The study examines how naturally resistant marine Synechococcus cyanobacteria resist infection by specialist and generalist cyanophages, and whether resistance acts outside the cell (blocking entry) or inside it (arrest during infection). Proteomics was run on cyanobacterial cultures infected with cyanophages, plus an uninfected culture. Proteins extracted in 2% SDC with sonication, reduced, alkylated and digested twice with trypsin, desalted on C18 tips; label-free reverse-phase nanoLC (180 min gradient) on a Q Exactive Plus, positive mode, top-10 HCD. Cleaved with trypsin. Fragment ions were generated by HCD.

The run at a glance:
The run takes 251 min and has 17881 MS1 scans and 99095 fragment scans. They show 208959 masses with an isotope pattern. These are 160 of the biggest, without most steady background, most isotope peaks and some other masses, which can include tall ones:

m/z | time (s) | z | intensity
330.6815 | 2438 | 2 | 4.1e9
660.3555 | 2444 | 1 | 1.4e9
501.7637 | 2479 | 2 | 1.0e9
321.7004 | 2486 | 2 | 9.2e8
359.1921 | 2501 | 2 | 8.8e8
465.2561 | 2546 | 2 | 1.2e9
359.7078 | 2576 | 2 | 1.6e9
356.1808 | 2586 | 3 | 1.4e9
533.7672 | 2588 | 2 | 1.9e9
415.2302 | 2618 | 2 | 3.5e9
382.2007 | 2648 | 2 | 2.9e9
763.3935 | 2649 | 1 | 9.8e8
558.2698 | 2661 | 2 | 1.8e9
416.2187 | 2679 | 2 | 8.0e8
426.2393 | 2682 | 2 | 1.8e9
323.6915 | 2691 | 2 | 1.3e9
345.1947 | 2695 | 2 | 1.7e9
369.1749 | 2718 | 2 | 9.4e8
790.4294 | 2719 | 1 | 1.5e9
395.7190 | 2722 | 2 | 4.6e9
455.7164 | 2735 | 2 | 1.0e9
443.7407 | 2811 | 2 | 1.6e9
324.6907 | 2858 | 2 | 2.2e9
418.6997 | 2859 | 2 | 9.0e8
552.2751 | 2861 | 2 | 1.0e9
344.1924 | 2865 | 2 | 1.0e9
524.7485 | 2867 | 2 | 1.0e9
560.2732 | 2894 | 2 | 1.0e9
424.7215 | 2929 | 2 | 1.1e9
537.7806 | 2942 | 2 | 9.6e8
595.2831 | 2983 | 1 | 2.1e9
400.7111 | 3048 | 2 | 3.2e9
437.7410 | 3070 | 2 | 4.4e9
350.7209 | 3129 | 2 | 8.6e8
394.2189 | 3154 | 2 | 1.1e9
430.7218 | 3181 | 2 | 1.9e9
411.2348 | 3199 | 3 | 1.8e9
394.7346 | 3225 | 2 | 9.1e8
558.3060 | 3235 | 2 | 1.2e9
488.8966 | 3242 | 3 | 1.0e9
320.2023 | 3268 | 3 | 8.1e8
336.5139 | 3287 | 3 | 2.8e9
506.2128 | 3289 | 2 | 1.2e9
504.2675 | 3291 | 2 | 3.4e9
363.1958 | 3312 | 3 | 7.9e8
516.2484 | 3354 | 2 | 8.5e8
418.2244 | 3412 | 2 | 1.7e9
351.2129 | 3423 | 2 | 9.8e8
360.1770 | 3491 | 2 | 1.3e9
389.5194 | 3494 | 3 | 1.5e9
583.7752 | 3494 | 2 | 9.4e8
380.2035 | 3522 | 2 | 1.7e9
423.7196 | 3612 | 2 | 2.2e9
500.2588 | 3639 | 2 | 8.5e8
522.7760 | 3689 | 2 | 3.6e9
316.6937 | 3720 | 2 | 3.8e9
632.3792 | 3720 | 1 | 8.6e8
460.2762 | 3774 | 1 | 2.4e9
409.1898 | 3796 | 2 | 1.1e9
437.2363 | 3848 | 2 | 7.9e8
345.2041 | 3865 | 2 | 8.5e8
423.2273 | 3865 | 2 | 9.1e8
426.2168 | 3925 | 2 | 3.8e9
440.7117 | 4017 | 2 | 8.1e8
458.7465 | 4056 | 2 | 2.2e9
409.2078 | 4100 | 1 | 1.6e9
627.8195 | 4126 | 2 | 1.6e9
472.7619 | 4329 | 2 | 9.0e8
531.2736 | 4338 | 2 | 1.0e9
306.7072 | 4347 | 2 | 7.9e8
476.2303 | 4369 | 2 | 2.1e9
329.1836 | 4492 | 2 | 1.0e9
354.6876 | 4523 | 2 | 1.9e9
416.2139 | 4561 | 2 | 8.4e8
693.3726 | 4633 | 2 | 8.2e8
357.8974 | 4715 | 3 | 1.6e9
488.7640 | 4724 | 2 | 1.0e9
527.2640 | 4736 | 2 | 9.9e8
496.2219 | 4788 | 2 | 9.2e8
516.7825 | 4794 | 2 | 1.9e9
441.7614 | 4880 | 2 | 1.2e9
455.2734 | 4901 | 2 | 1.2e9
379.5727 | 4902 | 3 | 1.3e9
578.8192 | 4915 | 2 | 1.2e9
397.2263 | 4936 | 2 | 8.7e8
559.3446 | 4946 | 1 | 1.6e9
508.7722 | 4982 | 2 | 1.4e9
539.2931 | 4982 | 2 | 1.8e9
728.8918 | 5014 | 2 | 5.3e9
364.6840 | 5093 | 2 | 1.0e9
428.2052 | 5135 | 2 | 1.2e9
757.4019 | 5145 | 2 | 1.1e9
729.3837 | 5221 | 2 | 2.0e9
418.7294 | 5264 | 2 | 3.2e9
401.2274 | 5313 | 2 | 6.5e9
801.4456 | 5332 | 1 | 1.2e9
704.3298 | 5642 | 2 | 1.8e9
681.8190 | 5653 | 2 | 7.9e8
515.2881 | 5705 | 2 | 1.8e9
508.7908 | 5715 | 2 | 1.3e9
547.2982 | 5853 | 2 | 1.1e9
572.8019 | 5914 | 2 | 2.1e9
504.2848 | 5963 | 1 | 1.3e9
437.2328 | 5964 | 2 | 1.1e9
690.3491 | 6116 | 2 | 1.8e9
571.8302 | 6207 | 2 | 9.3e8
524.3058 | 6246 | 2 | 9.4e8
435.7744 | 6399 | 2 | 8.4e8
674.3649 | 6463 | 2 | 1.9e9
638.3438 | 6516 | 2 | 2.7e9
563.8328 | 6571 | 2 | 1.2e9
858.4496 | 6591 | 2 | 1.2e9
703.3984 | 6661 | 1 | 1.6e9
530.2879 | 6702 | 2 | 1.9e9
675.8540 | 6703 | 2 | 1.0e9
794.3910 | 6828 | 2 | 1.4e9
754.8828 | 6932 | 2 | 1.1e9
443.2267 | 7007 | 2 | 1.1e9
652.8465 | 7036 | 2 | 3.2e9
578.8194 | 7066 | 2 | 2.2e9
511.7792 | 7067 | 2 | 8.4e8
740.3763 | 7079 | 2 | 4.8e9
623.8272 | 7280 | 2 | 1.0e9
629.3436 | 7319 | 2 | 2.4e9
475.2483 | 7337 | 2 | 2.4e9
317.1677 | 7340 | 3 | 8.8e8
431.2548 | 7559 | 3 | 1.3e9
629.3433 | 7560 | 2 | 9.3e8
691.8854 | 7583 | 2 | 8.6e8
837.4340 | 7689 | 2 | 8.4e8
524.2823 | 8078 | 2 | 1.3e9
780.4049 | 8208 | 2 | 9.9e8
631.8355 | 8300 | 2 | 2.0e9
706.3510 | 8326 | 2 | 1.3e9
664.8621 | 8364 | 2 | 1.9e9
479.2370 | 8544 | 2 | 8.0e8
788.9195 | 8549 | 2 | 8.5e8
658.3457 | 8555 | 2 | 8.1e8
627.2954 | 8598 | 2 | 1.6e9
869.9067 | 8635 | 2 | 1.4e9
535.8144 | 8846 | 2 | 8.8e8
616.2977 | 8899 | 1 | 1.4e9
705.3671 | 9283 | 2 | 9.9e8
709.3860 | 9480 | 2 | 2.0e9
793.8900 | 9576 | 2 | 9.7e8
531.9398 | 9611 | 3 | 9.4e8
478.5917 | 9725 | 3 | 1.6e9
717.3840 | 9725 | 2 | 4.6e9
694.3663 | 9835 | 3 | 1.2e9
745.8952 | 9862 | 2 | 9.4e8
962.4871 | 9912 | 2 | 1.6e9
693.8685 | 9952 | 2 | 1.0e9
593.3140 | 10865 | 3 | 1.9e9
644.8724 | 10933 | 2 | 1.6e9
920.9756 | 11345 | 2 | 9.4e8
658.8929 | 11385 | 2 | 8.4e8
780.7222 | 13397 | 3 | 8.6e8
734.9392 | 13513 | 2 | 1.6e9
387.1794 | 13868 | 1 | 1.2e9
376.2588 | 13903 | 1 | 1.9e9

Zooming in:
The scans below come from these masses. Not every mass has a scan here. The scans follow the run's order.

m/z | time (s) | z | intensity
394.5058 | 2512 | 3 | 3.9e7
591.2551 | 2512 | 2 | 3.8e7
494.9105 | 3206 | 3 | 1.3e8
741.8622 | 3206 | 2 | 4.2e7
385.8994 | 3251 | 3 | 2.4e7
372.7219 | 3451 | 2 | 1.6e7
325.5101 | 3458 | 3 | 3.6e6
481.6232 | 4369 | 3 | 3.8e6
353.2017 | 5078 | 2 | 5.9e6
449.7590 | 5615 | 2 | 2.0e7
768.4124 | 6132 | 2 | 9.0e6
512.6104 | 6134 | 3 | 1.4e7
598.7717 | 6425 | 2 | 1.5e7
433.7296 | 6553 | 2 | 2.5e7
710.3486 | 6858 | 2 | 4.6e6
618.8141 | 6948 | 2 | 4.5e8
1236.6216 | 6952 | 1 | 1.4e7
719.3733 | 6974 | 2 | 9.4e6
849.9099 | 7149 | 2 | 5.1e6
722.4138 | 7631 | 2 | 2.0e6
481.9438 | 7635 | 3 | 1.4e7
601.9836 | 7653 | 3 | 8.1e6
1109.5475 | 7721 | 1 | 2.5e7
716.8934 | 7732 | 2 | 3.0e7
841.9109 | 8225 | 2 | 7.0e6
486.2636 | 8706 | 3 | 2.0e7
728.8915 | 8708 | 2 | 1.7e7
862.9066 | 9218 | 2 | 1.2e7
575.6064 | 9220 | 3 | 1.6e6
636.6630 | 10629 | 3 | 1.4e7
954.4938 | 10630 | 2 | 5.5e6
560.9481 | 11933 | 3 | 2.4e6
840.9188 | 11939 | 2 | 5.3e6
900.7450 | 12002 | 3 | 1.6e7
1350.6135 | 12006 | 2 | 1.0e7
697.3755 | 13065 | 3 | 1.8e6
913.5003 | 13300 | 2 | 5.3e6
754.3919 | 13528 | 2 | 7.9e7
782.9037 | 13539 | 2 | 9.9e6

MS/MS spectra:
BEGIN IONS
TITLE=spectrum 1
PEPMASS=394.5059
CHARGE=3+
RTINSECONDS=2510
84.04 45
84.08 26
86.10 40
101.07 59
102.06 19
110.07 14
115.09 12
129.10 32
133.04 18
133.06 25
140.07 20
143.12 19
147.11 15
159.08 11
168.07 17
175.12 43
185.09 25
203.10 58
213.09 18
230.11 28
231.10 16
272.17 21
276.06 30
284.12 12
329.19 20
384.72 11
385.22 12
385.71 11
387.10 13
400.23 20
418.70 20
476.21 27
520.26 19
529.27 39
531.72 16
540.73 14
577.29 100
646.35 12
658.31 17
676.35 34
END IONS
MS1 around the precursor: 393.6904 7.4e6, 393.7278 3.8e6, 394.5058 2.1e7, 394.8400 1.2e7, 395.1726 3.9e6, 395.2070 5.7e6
Putative IDs:
#1 TEDC[Carbamidomethyl]VGC[Carbamidomethyl]K[Carbamidomethyl]R - probable, 90%
Ion assignments: immonium E-H2O at 84.04, immonium E at 102.06, immonium C(cam) at 133.04, y1 at 175.12, a2 at 203.10, b2-H2O at 213.09, b2 at 231.10, y6²⁺ at 418.70, y7²⁺ at 476.21, y3 at 520.26, y8-H2O²⁺ at 531.72, y8²⁺ at 540.73, y4 at 577.29, y5 at 676.35

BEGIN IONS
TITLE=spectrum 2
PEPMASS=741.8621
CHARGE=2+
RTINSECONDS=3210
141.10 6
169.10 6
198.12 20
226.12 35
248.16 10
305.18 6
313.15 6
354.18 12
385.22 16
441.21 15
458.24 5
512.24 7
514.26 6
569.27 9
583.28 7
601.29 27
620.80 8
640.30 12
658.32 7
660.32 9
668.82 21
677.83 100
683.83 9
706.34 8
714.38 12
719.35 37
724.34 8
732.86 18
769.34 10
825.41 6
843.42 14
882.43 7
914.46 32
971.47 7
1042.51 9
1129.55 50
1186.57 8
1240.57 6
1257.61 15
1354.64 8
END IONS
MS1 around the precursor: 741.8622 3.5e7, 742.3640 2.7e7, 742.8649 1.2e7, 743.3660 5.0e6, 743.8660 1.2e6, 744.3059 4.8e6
Putative IDs:
#1 [Carbamidomethyl]-APQSQAEISEHTK - probable, 85%
#2 another sequence or form - unlikely, 15%
Ion assignments: a2 at 198.12, b2 at 226.12, y2 at 248.16, int(PQS) at 313.15, b3 at 354.18, y3 at 385.22, b4 at 441.21, int(PQSQA) at 512.24, y4 at 514.26, b5 at 569.27, y5-H2O at 583.28, y5 at 601.29, y11-NH3²⁺ at 620.80, b6 at 640.30, y12²⁺ at 677.83, y6 at 714.38, prec-H2O²⁺ at 732.86, b7 at 769.34, y7-H2O at 825.41, y7 at 843.42, b8 at 882.43, y8 at 914.46, y9 at 1042.51, y10 at 1129.55, y11-NH3 at 1240.57, y11 at 1257.61, y12 at 1354.64

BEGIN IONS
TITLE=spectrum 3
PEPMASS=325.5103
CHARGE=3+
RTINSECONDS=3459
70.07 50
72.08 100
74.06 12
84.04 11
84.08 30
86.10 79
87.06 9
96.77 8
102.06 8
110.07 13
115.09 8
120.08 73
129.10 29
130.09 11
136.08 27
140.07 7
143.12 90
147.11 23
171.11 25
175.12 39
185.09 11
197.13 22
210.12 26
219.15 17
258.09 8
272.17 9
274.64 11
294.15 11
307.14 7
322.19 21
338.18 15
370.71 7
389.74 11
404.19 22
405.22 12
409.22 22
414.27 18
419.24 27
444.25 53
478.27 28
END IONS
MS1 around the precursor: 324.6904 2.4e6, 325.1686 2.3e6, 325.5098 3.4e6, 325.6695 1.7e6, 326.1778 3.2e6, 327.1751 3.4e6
Putative IDs:
#1 SGRPTRPGF - possible, 55%
#2 another sequence or form - possible, 45%
Ion assignments: immonium P at 70.07, immonium T at 74.06, immonium F at 120.08, b8²⁺ at 405.22, y8²⁺ at 444.25

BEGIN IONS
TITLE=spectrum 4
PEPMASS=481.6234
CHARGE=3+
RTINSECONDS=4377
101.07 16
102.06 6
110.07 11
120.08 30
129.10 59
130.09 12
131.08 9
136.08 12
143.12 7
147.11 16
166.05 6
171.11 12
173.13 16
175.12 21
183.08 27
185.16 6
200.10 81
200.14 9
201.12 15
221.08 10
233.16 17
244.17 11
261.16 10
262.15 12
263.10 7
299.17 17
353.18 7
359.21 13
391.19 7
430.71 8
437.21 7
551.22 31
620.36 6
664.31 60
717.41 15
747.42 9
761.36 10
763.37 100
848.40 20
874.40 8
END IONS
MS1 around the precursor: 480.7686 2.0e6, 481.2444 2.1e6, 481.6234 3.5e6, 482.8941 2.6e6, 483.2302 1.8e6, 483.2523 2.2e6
Putative IDs:
#1 [Carbamidomethyl]-EGKLLKPSITTAK - unlikely, 20%
#2 EGK[Carbamidomethyl]LLKPSITTAK - unlikely, 5%
#3 EGKLLK[Carbamidomethyl]PSITTAK - unlikely, 5%
#4 another sequence or form - likely, 70%
Same sequence; the site is what is uncertain.
Ion assignments for the first candidate: immonium E at 102.06, y1-H2O at 129.10, y1-NH3 at 130.09, y1 at 147.11, y2-H2O at 200.14, y2-NH3 at 201.12, y7²⁺ at 359.21, y6 at 620.36, y7 at 717.41

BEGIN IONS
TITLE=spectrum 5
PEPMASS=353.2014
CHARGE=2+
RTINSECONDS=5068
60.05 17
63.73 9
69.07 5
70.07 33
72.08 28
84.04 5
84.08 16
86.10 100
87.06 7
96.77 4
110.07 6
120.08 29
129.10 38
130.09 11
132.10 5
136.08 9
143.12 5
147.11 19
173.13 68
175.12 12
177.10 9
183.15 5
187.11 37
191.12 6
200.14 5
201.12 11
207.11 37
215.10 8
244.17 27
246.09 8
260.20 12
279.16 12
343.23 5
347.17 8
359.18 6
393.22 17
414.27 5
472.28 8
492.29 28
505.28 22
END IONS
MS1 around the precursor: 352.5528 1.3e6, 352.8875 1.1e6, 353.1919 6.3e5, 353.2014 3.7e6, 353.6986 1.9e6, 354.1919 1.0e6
Putative IDs: unassigned

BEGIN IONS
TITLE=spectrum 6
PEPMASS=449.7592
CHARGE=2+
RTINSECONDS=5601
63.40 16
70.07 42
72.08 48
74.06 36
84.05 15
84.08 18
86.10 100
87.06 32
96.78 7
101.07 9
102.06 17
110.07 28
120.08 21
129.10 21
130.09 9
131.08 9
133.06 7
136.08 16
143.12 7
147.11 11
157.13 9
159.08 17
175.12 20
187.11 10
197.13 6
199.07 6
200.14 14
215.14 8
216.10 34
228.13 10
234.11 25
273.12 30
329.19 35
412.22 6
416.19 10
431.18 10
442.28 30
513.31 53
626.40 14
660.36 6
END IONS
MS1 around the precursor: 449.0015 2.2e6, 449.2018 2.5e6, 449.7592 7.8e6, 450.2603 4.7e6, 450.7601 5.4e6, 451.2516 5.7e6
Putative IDs:
#1 TGNLALPGR - confident, 99%
Ion assignments: immonium P at 70.07, a1 at 74.06, immonium L/I at 86.10, immonium N at 87.06, a2 at 131.08, b2 at 159.08, y1 at 175.12, int(NL-CO) at 200.14, int(NL) at 228.13, b3 at 273.12, y3 at 329.19, y4 at 442.28, y5 at 513.31, y6 at 626.40

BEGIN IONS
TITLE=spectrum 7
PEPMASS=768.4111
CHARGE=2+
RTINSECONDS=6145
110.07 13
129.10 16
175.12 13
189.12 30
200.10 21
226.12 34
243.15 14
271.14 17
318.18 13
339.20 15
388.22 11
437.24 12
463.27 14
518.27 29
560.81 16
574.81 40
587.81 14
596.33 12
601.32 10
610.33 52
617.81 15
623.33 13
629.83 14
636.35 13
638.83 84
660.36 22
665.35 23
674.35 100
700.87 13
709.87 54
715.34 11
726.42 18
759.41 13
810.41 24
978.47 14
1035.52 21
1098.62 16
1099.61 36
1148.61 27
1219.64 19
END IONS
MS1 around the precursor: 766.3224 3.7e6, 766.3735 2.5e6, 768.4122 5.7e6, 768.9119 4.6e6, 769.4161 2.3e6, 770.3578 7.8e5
Putative IDs:
#1 HKGLAESSPQLAGAAV - confident, 99%
Ion assignments: immonium H at 110.07, y2 at 189.12, int(AGA) at 200.10, int(PQ) at 226.12, int(AGAA) at 271.14, int(PQL) at 339.20, y5 at 388.22, b10²⁺ at 518.27, b11²⁺ at 574.81, b12-H2O²⁺ at 601.32, b12²⁺ at 610.33, b13-H2O²⁺ at 629.83, b6 at 636.35, b13²⁺ at 638.83, b14-H2O²⁺ at 665.35, b14²⁺ at 674.35, b15-H2O²⁺ at 700.87, b15²⁺ at 709.87, y8 at 726.42, prec-H2O²⁺ at 759.41, b8 at 810.41, b10 at 1035.52, b11 at 1148.61, b12 at 1219.64

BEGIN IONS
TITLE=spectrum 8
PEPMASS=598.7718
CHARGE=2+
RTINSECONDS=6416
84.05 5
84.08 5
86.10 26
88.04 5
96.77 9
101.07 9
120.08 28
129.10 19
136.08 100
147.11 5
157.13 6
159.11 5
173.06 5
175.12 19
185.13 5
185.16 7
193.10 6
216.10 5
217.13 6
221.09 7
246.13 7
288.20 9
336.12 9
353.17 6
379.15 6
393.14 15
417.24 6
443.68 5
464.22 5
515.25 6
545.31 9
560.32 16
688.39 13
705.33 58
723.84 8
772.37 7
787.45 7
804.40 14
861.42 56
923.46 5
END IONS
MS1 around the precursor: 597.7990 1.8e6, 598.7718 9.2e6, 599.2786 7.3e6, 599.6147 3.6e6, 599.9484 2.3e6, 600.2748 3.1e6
Putative IDs:
#1 DGYGVC[Carbamidomethyl]QELR - confident, 99%
Ion assignments: immonium E-H2O at 84.05, immonium L/I at 86.10, a1 at 88.04, immonium Q at 101.07, immonium Y at 136.08, b2 at 173.06, y1 at 175.12, int(GY-CO) at 193.10, int(GY) at 221.09, y2 at 288.20, b3 at 336.12, y5²⁺ at 353.17, b4 at 393.14, y3 at 417.24, y4 at 545.31, y5 at 705.33, y6 at 804.40, y7 at 861.42

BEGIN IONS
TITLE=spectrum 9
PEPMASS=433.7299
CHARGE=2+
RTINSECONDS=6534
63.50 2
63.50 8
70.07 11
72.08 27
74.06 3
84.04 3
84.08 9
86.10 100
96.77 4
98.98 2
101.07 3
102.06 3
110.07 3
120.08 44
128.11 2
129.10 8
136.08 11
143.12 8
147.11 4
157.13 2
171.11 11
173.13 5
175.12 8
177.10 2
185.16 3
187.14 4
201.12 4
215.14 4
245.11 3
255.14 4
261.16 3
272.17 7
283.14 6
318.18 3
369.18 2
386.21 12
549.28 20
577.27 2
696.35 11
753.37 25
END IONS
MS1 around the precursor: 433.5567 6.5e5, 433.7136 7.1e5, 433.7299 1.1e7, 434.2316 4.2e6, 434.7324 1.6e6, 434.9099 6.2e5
Putative IDs:
#1 LGFYNPR - confident, 99%
Ion assignments: immonium P at 70.07, immonium L/I at 86.10, immonium F at 120.08, immonium Y at 136.08, a2 at 143.12, b2 at 171.11, y1 at 175.12, y2-NH3 at 255.14, y2 at 272.17, b3 at 318.18, y3-NH3 at 369.18, y3 at 386.21, y4 at 549.28, b5-H2O at 577.27, y5 at 696.35, y6 at 753.37

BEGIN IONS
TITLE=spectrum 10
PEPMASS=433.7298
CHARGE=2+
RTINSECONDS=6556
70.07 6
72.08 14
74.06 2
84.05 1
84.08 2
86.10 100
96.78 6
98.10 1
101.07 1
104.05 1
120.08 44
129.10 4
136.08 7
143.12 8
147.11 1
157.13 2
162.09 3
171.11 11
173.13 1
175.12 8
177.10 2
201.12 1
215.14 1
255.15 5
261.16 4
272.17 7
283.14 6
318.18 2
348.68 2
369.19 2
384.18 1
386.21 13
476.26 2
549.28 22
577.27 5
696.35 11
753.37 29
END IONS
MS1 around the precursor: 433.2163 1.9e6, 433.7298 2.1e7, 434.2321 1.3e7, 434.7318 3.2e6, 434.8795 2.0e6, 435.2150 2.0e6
The same precursor as scan 9 and at about the same time. The peaks in common include that scan's b2, b3, y1, y2, y3, y4, y5 and y6.
Putative IDs:
#1 LGFYNPR - confident, 99%
Ion assignments: immonium P at 70.07, immonium L/I at 86.10, immonium F at 120.08, immonium Y at 136.08, a2 at 143.12, b2 at 171.11, y1 at 175.12, y2-NH3 at 255.15, y2 at 272.17, b3 at 318.18, y5²⁺ at 348.68, y3-NH3 at 369.19, y3 at 386.21, y4 at 549.28, b5-H2O at 577.27, y5 at 696.35, y6 at 753.37

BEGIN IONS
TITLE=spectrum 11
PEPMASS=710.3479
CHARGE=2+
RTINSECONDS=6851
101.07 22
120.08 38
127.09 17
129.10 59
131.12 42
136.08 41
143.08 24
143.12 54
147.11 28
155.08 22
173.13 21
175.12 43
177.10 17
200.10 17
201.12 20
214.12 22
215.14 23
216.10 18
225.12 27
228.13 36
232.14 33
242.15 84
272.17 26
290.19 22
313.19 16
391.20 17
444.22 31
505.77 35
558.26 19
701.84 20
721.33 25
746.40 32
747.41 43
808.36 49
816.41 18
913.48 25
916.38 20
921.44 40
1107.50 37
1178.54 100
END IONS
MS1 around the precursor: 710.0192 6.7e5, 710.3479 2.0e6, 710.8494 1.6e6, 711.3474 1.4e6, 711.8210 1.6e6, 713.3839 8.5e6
Putative IDs:
#1 LQAGELSYNPDGR - confident, 99%
Ion assignments: immonium Q at 101.07, immonium Y at 136.08, int(LS-CO) at 173.13, y1 at 175.12, int(QA) at 200.10, int(LS) at 201.12, b2-NH3 at 225.12, y2 at 232.14, b2 at 242.15, b3 at 313.19, y4 at 444.22, y5 at 558.26, y6 at 721.33, y7 at 808.36, y8 at 921.44, y10 at 1107.50, y11 at 1178.54

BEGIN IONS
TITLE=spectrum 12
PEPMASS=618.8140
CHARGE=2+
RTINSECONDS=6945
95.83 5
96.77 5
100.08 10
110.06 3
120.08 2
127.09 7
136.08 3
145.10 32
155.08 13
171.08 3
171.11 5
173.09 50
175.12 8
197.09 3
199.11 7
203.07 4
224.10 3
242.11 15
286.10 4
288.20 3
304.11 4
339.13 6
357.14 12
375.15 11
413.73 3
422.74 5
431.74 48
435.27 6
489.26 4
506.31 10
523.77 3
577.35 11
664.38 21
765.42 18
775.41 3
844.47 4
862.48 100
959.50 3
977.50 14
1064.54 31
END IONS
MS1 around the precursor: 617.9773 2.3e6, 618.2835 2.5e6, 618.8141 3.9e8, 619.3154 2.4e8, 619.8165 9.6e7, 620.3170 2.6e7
Putative IDs:
#1 ATSDPTSAAFLR - confident, 99%
Ion assignments: immonium F at 120.08, a2 at 145.10, b2-H2O at 155.08, int(PT-CO) at 171.11, b2 at 173.09, y1 at 175.12, int(PT) at 199.11, int(SD) at 203.07, b3-H2O at 242.11, int(TSD-H2O) at 286.10, y2 at 288.20, int(TSD) at 304.11, b4-H2O at 357.14, b4 at 375.15, y8-H2O²⁺ at 422.74, y8²⁺ at 431.74, y3 at 435.27, y9²⁺ at 489.26, y4 at 506.31, y10-H2O²⁺ at 523.77, y5 at 577.35, y6 at 664.38, y7 at 765.42, y8-H2O at 844.47, y8 at 862.48, y9-H2O at 959.50, y9 at 977.50, y10 at 1064.54

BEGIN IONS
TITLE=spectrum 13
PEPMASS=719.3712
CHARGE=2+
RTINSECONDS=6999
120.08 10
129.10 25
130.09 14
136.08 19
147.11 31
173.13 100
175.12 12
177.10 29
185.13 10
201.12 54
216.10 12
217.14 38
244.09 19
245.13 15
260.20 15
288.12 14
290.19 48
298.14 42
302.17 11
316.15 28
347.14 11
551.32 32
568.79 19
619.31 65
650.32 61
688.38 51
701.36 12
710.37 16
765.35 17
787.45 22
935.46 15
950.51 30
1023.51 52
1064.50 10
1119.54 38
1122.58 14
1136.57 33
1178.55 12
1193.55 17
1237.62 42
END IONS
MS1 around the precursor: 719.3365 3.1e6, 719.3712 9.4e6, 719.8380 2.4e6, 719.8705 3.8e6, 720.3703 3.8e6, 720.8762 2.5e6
Putative IDs:
#1 SLTGEYVHGAYLK - confident, 99%
Ion assignments: y1-H2O at 129.10, y1-NH3 at 130.09, immonium Y at 136.08, y1 at 147.11, a2 at 173.13, b2 at 201.12, y2 at 260.20, int(TGE) at 288.12, b3 at 302.17, y5 at 551.32, y10²⁺ at 568.79, y11²⁺ at 619.31, y6 at 688.38, prec-H2O²⁺ at 710.37, y7 at 787.45, y8 at 950.51, y10-NH3 at 1119.54, y10 at 1136.57, b11 at 1178.55, y11 at 1237.62

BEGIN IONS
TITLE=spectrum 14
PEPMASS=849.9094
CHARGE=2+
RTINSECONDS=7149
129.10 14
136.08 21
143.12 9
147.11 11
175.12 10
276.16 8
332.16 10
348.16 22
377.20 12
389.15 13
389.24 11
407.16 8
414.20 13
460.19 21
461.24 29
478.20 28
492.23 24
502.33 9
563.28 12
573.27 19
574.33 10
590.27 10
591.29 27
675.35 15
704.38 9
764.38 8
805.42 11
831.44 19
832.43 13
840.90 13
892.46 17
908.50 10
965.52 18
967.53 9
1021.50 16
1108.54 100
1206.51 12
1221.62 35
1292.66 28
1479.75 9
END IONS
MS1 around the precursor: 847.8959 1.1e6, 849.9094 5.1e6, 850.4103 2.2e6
Putative IDs:
#1 TGTM[Oxidation]AISESTLVDTEK - confident, 99%
Ion assignments: y1-H2O at 129.10, y1 at 147.11, y2 at 276.16, int(M[Oxidation]AI) at 332.16, y3 at 377.20, b4-H2O at 389.15, b4 at 407.16, b5-CH4SO at 414.20, b5-H2O at 460.19, b5 at 478.20, y4 at 492.23, a6 at 563.28, b6-H2O at 573.27, b6 at 591.29, y6 at 704.38, y7 at 805.42, prec-H2O²⁺ at 840.90, y8 at 892.46, y9 at 1021.50, b11 at 1108.54, y11 at 1221.62, y12 at 1292.66

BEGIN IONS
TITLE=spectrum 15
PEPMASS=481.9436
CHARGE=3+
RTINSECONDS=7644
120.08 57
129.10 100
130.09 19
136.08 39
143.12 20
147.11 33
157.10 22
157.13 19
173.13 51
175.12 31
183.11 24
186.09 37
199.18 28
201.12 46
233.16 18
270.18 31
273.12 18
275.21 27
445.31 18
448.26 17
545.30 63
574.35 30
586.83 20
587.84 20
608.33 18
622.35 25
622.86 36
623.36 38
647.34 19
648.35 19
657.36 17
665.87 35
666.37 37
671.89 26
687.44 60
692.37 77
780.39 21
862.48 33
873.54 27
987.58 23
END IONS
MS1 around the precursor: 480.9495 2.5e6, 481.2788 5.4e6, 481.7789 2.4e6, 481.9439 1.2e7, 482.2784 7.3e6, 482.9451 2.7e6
Putative IDs:
#1 LSANANSVLEAVKK - confident, 99%
Ion assignments: y1-H2O at 129.10, y1-NH3 at 130.09, y1 at 147.11, a2 at 173.13, b2-H2O at 183.11, b2 at 201.12, int(SAN) at 273.12, y2 at 275.21, y4 at 445.31, y5 at 574.35, y11²⁺ at 586.83, y12²⁺ at 622.35, y12²⁺ 13C at 622.86, y12²⁺ 13C2 at 623.36, y13-NH3²⁺ at 657.36, y13²⁺ at 665.87, y13²⁺ 13C at 666.37, y6 at 687.44, y8 at 873.54, y9 at 987.58

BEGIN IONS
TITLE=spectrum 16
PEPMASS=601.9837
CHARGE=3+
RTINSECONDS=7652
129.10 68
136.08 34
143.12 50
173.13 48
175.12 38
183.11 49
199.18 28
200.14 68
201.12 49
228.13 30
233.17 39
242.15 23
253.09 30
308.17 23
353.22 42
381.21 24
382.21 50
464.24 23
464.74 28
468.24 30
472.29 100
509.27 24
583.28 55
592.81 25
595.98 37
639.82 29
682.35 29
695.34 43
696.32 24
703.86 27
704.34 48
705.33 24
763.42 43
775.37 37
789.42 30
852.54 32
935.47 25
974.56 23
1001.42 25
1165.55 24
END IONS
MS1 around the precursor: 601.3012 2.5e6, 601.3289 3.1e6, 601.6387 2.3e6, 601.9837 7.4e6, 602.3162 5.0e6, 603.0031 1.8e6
Putative IDs:
#1 QVGIQLTEGDGPHPLSR - confident, 99%
Ion assignments: int(LS-CO) at 173.13, y1 at 175.12, int(LS-H2O) at 183.11, a2 at 200.14, int(LS) at 201.12, b2 at 228.13, int(IQ) at 242.15, b4-NH3 at 381.21, y7²⁺ at 382.21, y9²⁺ at 468.24, y4 at 472.29, b5-NH3 at 509.27, y11²⁺ at 583.28, prec-H2O³⁺ at 595.98, y12²⁺ at 639.82, y13-NH3²⁺ at 695.34, y13²⁺ at 703.86, y7 at 763.42, y9 at 935.47, y11 at 1165.55

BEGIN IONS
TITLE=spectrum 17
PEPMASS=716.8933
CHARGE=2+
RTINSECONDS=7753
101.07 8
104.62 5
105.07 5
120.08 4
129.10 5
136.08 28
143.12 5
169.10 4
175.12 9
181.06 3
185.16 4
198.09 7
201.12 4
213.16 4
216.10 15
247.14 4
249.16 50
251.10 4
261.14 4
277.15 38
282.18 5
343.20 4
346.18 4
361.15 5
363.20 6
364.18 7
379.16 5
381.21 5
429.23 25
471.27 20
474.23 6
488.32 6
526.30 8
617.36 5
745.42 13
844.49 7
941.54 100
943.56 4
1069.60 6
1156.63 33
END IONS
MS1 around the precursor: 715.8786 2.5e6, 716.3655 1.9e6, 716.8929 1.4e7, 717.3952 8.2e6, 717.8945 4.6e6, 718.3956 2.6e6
Putative IDs:
#1 IYSQPVQESLIR - confident, 99%
Ion assignments: immonium Q at 101.07, immonium Y at 136.08, y1 at 175.12, int(SQ-H2O) at 198.09, int(SL) at 201.12, int(SQ) at 216.10, a2 at 249.16, int(YS) at 251.10, b2 at 277.15, b3-H2O at 346.18, int(YSQ-H2O) at 361.15, b3 at 364.18, int(YSQ) at 379.16, y8²⁺ at 471.27, b4-H2O at 474.23, y4 at 488.32, y9-H2O²⁺ at 526.30, y5 at 617.36, y6 at 745.42, y7 at 844.49, y8 at 941.54, y9 at 1069.60, y10 at 1156.63

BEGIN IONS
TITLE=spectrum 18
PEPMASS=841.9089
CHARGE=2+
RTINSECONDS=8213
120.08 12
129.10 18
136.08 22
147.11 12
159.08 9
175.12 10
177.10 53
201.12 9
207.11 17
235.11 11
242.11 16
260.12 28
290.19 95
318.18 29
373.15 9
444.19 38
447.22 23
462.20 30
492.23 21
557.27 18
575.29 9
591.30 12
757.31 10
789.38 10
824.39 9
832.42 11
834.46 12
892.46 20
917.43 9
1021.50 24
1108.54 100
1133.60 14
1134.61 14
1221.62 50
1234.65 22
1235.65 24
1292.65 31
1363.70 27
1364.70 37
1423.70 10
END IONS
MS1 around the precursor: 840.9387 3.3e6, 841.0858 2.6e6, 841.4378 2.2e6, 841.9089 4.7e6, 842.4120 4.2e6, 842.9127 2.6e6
Against scan 14, this peptide measures about 16.00 Da lighter. Recurring here: scan 14's y1, y4, y8, y9, y11 and y12. Shifted by that mass: scan 14's b5 to 462.20, b6 to 575.29.
Putative IDs:
#1 TGTMAISESTLVDTEK - confident, 99%
Ion assignments: y1-H2O at 129.10, y1 at 147.11, b2 at 159.08, int(IS) at 201.12, b3-H2O at 242.11, b3 at 260.12, b4-H2O at 373.15, b5-H2O at 444.19, b5 at 462.20, y4 at 492.23, b6-H2O at 557.27, b6 at 575.29, y5 at 591.30, y8 at 892.46, y9 at 1021.50, y10 at 1108.54, y11 at 1221.62, y12 at 1292.65, y13 at 1423.70

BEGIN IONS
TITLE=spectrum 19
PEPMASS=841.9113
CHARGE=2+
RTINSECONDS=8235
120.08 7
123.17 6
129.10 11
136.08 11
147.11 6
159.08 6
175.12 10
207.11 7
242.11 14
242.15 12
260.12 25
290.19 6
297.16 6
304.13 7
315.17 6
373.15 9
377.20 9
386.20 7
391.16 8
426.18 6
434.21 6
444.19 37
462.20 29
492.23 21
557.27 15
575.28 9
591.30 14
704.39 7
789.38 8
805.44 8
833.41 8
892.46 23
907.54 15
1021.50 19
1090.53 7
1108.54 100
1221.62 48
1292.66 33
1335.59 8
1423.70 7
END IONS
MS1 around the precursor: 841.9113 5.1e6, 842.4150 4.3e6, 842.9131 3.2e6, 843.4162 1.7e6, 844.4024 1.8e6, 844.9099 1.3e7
Same precursor as scan 18 and at about the same time. Shared peaks include that scan's y4, y5, y8, y9, y10, y11, y12 and y13.
Putative IDs:
#1 TGTMAISESTLVDTEK - confident, 99%
Ion assignments: y1-H2O at 129.10, y1 at 147.11, b2 at 159.08, b3-H2O at 242.11, b3 at 260.12, int(TMA) at 304.13, b4-H2O at 373.15, y3 at 377.20, b4 at 391.16, a5 at 434.21, b5-H2O at 444.19, b5 at 462.20, y4 at 492.23, b6-H2O at 557.27, b6 at 575.28, y5 at 591.30, y7 at 805.44, y8 at 892.46, y9 at 1021.50, y10-H2O at 1090.53, y10 at 1108.54, y11 at 1221.62, y12 at 1292.66, y13 at 1423.70

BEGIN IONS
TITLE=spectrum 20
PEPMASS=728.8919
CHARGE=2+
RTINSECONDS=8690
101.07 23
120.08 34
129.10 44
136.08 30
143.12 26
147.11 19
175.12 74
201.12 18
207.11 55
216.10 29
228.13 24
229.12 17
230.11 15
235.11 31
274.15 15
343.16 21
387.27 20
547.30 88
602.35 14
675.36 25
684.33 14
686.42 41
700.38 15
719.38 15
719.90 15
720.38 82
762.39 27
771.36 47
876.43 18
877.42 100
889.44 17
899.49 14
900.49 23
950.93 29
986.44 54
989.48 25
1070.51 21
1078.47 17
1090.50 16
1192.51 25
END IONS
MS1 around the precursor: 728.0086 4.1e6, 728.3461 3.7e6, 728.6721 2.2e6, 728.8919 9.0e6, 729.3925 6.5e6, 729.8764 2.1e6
Putative IDs:
#1 RQELEDVAELVR - probable, 90%
Ion assignments: immonium Q at 101.07, y1 at 175.12, y3 at 387.27, y6 at 686.42, prec-NH3²⁺ at 720.38, b6 at 771.36, b9 at 1070.51

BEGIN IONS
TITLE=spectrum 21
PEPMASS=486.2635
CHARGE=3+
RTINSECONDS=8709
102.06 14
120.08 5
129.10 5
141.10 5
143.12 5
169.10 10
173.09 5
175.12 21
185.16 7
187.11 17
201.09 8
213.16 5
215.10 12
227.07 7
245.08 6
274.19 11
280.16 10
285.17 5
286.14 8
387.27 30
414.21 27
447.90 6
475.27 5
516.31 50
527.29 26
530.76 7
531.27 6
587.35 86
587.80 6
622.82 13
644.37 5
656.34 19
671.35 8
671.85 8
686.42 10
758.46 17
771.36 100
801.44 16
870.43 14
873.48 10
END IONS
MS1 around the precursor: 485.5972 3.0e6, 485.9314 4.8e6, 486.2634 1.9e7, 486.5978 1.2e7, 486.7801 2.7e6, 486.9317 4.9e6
The same neutral mass as scan 20, at another charge and at about the same time. The peaks in common include that scan's b6, y1, y3 and y6.
Putative IDs:
#1 RQELEDVAELVR - confident, 99%
Ion assignments: immonium E at 102.06, int(AE-CO) at 173.09, y1 at 175.12, int(LV-CO) at 185.16, int(DV-CO) at 187.11, int(AE) at 201.09, int(LV) at 213.16, int(DV) at 215.10, int(ED-H2O) at 227.07, int(ED) at 245.08, y2 at 274.19, b2 at 285.17, int(DVA) at 286.14, y3 at 387.27, b3 at 414.21, y4 at 516.31, b4 at 527.29, y5 at 587.35, b5 at 656.34, y6 at 686.42, b6 at 771.36, y7 at 801.44, b7 at 870.43

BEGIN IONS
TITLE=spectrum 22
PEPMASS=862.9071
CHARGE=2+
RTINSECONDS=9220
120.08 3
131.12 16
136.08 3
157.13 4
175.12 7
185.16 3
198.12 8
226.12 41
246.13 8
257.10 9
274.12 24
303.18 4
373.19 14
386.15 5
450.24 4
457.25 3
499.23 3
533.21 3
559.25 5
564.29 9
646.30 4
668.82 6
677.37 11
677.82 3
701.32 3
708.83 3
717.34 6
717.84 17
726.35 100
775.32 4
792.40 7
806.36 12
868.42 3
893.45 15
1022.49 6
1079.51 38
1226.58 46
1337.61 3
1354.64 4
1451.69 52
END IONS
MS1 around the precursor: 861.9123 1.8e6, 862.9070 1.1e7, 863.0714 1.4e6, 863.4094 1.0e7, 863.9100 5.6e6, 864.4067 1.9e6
Putative IDs:
#1 IC[Carbamidomethyl]PQFGETDINFQR - confident, 99%
Ion assignments: immonium F at 120.08, y1 at 175.12, int(PQ-CO) at 198.12, int(PQ) at 226.12, a2 at 246.13, b2 at 274.12, y2 at 303.18, int(PQF) at 373.19, int(C[Carbamidomethyl]PQ) at 386.15, y3 at 450.24, b4 at 499.23, int(C[Carbamidomethyl]PQF) at 533.21, int(PQFGE) at 559.25, y4 at 564.29, b5 at 646.30, y11-H2O²⁺ at 668.82, y5 at 677.37, y11²⁺ at 677.82, y12-H2O²⁺ at 717.34, y12-NH3²⁺ at 717.84, y12²⁺ at 726.35, y6 at 792.40, y13²⁺ at 806.36, y7 at 893.45, y8 at 1022.49, y9 at 1079.51, y10 at 1226.58, y11-NH3 at 1337.61, y11 at 1354.64, y12 at 1451.69

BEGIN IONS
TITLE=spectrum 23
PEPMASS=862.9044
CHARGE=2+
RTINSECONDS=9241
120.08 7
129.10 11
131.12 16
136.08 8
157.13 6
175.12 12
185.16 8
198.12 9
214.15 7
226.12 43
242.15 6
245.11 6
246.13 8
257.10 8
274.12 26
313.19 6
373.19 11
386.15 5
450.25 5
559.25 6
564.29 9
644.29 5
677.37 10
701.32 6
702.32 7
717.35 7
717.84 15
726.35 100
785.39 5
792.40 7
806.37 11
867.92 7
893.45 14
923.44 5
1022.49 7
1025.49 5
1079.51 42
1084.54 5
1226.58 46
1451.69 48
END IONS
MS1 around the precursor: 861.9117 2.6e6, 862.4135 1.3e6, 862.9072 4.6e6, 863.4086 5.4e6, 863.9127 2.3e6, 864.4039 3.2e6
The same precursor as scan 22 and at about the same time. Shared peaks include that scan's y6, y7, y8, y9, y10, y12, y12²⁺ and y13²⁺.
Putative IDs:
#1 IC[Carbamidomethyl]PQFGETDINFQR - confident, 99%
Ion assignments: immonium F at 120.08, y1 at 175.12, int(PQ-CO) at 198.12, int(PQ) at 226.12, a2 at 246.13, b2 at 274.12, int(PQF) at 373.19, int(C[Carbamidomethyl]PQ) at 386.15, y3 at 450.25, int(PQFGE) at 559.25, y4 at 564.29, y5 at 677.37, y12-H2O²⁺ at 717.35, y12-NH3²⁺ at 717.84, y12²⁺ at 726.35, y6 at 792.40, y13²⁺ at 806.37, y7 at 893.45, y8 at 1022.49, y9 at 1079.51, y10 at 1226.58, y12 at 1451.69

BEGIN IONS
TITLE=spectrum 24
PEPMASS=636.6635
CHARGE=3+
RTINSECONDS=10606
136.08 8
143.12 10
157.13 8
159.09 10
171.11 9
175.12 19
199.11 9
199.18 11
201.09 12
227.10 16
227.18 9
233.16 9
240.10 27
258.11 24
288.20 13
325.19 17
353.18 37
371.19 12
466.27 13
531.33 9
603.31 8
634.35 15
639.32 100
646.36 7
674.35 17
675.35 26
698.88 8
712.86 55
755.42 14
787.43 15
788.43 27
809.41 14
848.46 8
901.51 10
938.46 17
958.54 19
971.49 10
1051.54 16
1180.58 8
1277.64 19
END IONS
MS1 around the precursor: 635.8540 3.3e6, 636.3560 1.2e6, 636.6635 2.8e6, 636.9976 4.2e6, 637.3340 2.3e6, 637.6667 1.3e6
Putative IDs:
#1 EQIIFPELEYDKIDR - confident, 99%
Ion assignments: immonium Y at 136.08, y1 at 175.12, int(PE-CO) at 199.11, int(II-CO) at 199.18, int(PE) at 227.10, int(II) at 227.18, b2-H2O at 240.10, b2 at 258.11, b3-H2O at 353.18, b3 at 371.19, b4-H2O at 466.27, y4 at 531.33, y10²⁺ at 639.32, y5 at 646.36, y11²⁺ at 712.86, y6 at 809.41, y7 at 938.46, y8 at 1051.54, y9 at 1180.58, y10 at 1277.64

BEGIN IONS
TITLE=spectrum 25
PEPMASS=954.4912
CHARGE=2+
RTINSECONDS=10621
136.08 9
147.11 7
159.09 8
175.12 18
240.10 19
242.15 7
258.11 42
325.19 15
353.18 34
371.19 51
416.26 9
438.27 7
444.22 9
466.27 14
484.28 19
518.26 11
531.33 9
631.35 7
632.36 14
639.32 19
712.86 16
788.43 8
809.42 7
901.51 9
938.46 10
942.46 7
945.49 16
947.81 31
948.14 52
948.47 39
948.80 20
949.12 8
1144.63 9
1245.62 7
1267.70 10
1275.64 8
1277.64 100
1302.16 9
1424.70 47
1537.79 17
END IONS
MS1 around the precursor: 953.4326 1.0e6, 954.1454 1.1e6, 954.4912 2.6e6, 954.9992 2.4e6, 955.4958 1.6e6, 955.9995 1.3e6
Same neutral mass as scan 24, in a different charge state and at about the same time. Shared peaks include scan 24's b3, y1, y4, y6, y7, y10, y10²⁺ and y11²⁺.
Putative IDs:
#1 EQIIFPELEYDKIDR - confident, 99%
Ion assignments: immonium Y at 136.08, y1 at 175.12, b2-H2O at 240.10, int(QI) at 242.15, b2 at 258.11, b3-H2O at 353.18, b3 at 371.19, b4-H2O at 466.27, b4 at 484.28, y4 at 531.33, b5 at 631.35, y10²⁺ at 639.32, y11²⁺ at 712.86, y6 at 809.42, y7 at 938.46, prec-H2O²⁺ at 945.49, y10 at 1277.64, y11 at 1424.70, y12 at 1537.79

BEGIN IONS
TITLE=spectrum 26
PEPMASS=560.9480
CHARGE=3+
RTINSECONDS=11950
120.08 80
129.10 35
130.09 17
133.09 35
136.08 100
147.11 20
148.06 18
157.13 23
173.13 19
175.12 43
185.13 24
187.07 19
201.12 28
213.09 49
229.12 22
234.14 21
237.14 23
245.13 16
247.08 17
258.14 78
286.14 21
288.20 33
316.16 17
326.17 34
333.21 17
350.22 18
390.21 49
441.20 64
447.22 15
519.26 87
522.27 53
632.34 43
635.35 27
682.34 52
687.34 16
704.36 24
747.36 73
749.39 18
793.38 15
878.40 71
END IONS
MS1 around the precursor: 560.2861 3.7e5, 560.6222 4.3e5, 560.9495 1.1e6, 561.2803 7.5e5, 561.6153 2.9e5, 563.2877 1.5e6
Putative IDs:
#1 LALYNEVMDLESQR - confident, 99%
Ion assignments: immonium Y at 136.08, a2 at 157.13, y1 at 175.12, b2 at 185.13, y3 at 390.21, y5 at 632.34, b6-NH3 at 687.34, b6 at 704.36, y6 at 747.36, y7 at 878.40

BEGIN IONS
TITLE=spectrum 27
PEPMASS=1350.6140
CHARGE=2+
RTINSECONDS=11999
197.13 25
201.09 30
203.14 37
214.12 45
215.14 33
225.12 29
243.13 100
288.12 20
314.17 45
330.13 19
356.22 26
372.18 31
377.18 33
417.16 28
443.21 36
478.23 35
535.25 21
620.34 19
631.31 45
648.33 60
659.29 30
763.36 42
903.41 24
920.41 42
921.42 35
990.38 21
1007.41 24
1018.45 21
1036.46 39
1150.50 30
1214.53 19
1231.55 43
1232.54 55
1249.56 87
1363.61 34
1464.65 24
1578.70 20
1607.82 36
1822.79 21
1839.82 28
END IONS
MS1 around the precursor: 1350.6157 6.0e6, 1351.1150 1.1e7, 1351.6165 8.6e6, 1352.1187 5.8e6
Putative IDs:
#1 VNYTGIDGTDGGVNTNNFSEAELELA - confident, 98%
Ion assignments: int(EA) at 201.09, y2 at 203.14, b2 at 214.12, int(EL-CO) at 215.14, int(EL-H2O) at 225.12, int(EL) at 243.13, int(SEA) at 288.12, y3-H2O at 314.17, int(EAE) at 330.13, int(LEL) at 356.22, int(ELE) at 372.18, b3 at 377.18, int(SEAE) at 417.16, int(EAEL) at 443.21, b4 at 478.23, b5 at 535.25, a6 at 620.34, b6-NH3 at 631.31, b6 at 648.33, b7 at 763.36, b9 at 921.42, b10-H2O at 1018.45, b10 at 1036.46, b12 at 1150.50, b13-H2O at 1231.55, b13-NH3 at 1232.54, b13 at 1249.56, b14 at 1363.61, b15 at 1464.65, b16 at 1578.70, b18-NH3 at 1822.79, b18 at 1839.82

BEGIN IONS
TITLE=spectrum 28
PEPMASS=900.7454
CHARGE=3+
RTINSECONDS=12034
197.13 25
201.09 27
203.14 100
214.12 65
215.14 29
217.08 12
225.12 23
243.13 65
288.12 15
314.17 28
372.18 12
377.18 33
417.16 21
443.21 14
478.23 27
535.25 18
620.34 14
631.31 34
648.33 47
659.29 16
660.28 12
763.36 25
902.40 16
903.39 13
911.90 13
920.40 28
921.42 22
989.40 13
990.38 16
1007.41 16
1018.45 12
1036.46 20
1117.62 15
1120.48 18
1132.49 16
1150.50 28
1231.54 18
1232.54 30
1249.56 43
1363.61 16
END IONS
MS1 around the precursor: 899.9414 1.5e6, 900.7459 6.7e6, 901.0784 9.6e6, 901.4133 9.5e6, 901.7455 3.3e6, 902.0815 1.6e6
The same neutral mass as scan 27, in a different charge state. Shared peaks include that scan's b6, b7, b9, b10, b12, b13, b14 and y2.
Putative IDs:
#1 VNYTGIDGTDGGVNTNNFSEAELELA - probable, 90%
Ion assignments: int(EA) at 201.09, y2 at 203.14, b2 at 214.12, int(EL-CO) at 215.14, int(TD) at 217.08, int(EL-H2O) at 225.12, int(EL) at 243.13, int(SEA) at 288.12, y3-H2O at 314.17, b3 at 377.18, int(SEAE) at 417.16, int(EAEL) at 443.21, b4 at 478.23, b5 at 535.25, a6 at 620.34, b6-NH3 at 631.31, b6 at 648.33, b7 at 763.36, b9 at 921.42, b10-H2O at 1018.45, b10 at 1036.46, b12-H2O at 1132.49, b12 at 1150.50, b13-NH3 at 1232.54, b13 at 1249.56, b14 at 1363.61

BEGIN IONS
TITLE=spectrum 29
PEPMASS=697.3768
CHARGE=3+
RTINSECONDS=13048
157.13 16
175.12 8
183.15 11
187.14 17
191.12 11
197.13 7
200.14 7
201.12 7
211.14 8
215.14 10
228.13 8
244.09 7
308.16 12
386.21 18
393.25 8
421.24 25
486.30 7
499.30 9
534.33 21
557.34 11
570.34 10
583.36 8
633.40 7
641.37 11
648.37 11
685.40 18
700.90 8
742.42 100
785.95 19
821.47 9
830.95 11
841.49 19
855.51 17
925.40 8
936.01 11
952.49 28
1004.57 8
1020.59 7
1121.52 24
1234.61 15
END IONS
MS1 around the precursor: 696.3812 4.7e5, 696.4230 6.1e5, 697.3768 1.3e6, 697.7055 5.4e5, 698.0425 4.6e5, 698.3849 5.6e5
Putative IDs: unidentified

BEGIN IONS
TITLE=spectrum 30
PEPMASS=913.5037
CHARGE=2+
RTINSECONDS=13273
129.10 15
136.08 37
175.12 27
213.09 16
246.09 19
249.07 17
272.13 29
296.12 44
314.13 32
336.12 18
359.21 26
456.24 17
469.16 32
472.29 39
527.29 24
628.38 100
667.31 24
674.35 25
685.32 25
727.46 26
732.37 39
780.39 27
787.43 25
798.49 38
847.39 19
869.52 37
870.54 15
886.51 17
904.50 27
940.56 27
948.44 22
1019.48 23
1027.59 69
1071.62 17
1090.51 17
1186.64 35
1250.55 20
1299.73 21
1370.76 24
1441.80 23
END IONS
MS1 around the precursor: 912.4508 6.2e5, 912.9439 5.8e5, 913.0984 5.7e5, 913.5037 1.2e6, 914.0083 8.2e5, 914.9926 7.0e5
Putative IDs:
#1 GVVEAALDSSLAIARPEK - probable, 90%
Ion assignments: a2 at 129.10, b5 at 456.24, b6 at 527.29, prec-H2O²⁺ at 904.50, y10 at 1071.62, y11 at 1186.64, y12 at 1299.73, y13 at 1370.76, y14 at 1441.80
Probably mixed in: NMITGAAQMDGAILVC[Carbamidomethyl]AATDGPMAQTK/3 at m/z 912.77, with b2 at 246.09, y7 at 732.37, y8 at 847.39, y9 at 948.44, y12 at 1250.55

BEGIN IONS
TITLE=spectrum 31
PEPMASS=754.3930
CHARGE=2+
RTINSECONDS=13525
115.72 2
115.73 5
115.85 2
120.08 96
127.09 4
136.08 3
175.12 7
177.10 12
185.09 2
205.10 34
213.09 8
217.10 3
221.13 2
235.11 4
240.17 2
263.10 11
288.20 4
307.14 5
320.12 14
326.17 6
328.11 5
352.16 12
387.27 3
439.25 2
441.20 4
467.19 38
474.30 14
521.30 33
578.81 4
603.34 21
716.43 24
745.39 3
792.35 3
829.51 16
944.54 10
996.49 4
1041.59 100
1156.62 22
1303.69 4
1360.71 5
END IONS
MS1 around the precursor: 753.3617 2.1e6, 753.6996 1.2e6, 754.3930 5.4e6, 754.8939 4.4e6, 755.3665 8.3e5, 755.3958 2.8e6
Putative IDs:
#1 FGFDPDLLESVLR - confident, 99%
Ion assignments: immonium F at 120.08, y1 at 175.12, a2 at 177.10, int(DP-CO) at 185.09, b2 at 205.10, int(DP) at 213.09, int(FD-CO) at 235.11, int(FD) at 263.10, y2 at 288.20, int(GFD) at 320.12, int(PDL) at 326.17, int(DPD) at 328.11, b3 at 352.16, y3 at 387.27, int(PDLL) at 439.25, int(DPDL) at 441.20, b4 at 467.19, y4 at 474.30, y9²⁺ at 521.30, y10²⁺ at 578.81, y5 at 603.34, y6 at 716.43, prec-H2O²⁺ at 745.39, b7 at 792.35, y7 at 829.51, y8 at 944.54, y9 at 1041.59, y10 at 1156.62, y11 at 1303.69, y12 at 1360.71

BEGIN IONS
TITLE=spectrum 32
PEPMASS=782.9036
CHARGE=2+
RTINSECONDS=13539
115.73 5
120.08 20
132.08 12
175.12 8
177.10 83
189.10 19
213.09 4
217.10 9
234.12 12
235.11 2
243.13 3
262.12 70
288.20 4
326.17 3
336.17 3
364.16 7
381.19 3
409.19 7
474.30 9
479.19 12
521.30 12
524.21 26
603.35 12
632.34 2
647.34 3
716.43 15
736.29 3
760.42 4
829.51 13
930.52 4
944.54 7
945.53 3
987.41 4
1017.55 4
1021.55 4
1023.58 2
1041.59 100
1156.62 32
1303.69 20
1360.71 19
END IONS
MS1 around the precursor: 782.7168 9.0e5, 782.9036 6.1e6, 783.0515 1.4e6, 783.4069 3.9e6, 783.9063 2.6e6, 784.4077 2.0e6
Compared with scan 31, this peptide measures about 57.02 Da heavier. Shared peaks include that scan's y6, y7, y8, y9, y9²⁺, y10, y11 and y12. Moved by the same mass: scan 31's b2 to 262.12, b3 to 409.19, b4 to 524.21.
Putative IDs:
#1 [Carbamidomethyl]-FGFDPDLLESVLR - probable, 90%
Ion assignments: immonium F at 120.08, y1 at 175.12, a1 at 177.10, int(DP) at 213.09, a2 at 234.12, int(LE) at 243.13, b2 at 262.12, y2 at 288.20, int(PDL) at 326.17, a3 at 381.19, b3 at 409.19, y4 at 474.30, y9²⁺ at 521.30, b4 at 524.21, y5 at 603.35, y6 at 716.43, b6 at 736.29, y7 at 829.51, y8 at 944.54, y9-H2O at 1023.58, y9 at 1041.59, y10 at 1156.62, y11 at 1303.69, y12 at 1360.71

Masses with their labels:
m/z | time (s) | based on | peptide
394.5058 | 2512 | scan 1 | TEDC[Carbamidomethyl]VGC[Carbamidomethyl]K[Carbamidomethyl]R
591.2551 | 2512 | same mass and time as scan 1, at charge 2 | TEDC[Carbamidomethyl]VGC[Carbamidomethyl]K[Carbamidomethyl]R
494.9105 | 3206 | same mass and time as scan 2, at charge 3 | [Carbamidomethyl]-APQSQAEISEHTK
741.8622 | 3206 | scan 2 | [Carbamidomethyl]-APQSQAEISEHTK
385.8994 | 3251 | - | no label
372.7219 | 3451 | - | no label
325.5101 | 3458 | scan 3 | SGRPTRPGF (uncertain)
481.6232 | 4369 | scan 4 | [Carbamidomethyl]-EGKLLKPSITTAK (only a guess)
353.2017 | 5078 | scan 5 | no label
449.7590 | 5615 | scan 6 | TGNLALPGR
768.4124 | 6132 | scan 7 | HKGLAESSPQLAGAAV
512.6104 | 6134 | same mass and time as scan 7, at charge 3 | HKGLAESSPQLAGAAV
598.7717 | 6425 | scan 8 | DGYGVC[Carbamidomethyl]QELR
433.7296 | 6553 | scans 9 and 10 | LGFYNPR
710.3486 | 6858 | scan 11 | LQAGELSYNPDGR
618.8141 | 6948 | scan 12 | ATSDPTSAAFLR
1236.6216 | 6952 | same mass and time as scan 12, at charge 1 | ATSDPTSAAFLR
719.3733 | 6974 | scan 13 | SLTGEYVHGAYLK
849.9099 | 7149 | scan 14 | TGTM[Oxidation]AISESTLVDTEK
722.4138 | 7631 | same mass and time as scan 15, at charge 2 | LSANANSVLEAVKK
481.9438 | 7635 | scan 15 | LSANANSVLEAVKK
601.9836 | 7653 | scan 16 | QVGIQLTEGDGPHPLSR
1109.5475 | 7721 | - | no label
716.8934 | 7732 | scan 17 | IYSQPVQESLIR
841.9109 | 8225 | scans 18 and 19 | TGTMAISESTLVDTEK
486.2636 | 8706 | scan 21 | RQELEDVAELVR
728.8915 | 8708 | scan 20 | RQELEDVAELVR
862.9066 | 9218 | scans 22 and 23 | IC[Carbamidomethyl]PQFGETDINFQR
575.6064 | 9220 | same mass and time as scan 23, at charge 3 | IC[Carbamidomethyl]PQFGETDINFQR
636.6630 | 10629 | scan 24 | EQIIFPELEYDKIDR
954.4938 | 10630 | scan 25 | EQIIFPELEYDKIDR
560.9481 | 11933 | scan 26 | LALYNEVMDLESQR
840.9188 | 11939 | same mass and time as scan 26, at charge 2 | LALYNEVMDLESQR
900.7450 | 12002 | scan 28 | VNYTGIDGTDGGVNTNNFSEAELELA
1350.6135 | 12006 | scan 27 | VNYTGIDGTDGGVNTNNFSEAELELA
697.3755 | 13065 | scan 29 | no label
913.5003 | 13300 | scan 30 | GVVEAALDSSLAIARPEK
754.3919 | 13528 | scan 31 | FGFDPDLLESVLR
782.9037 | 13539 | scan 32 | [Carbamidomethyl]-FGFDPDLLESVLR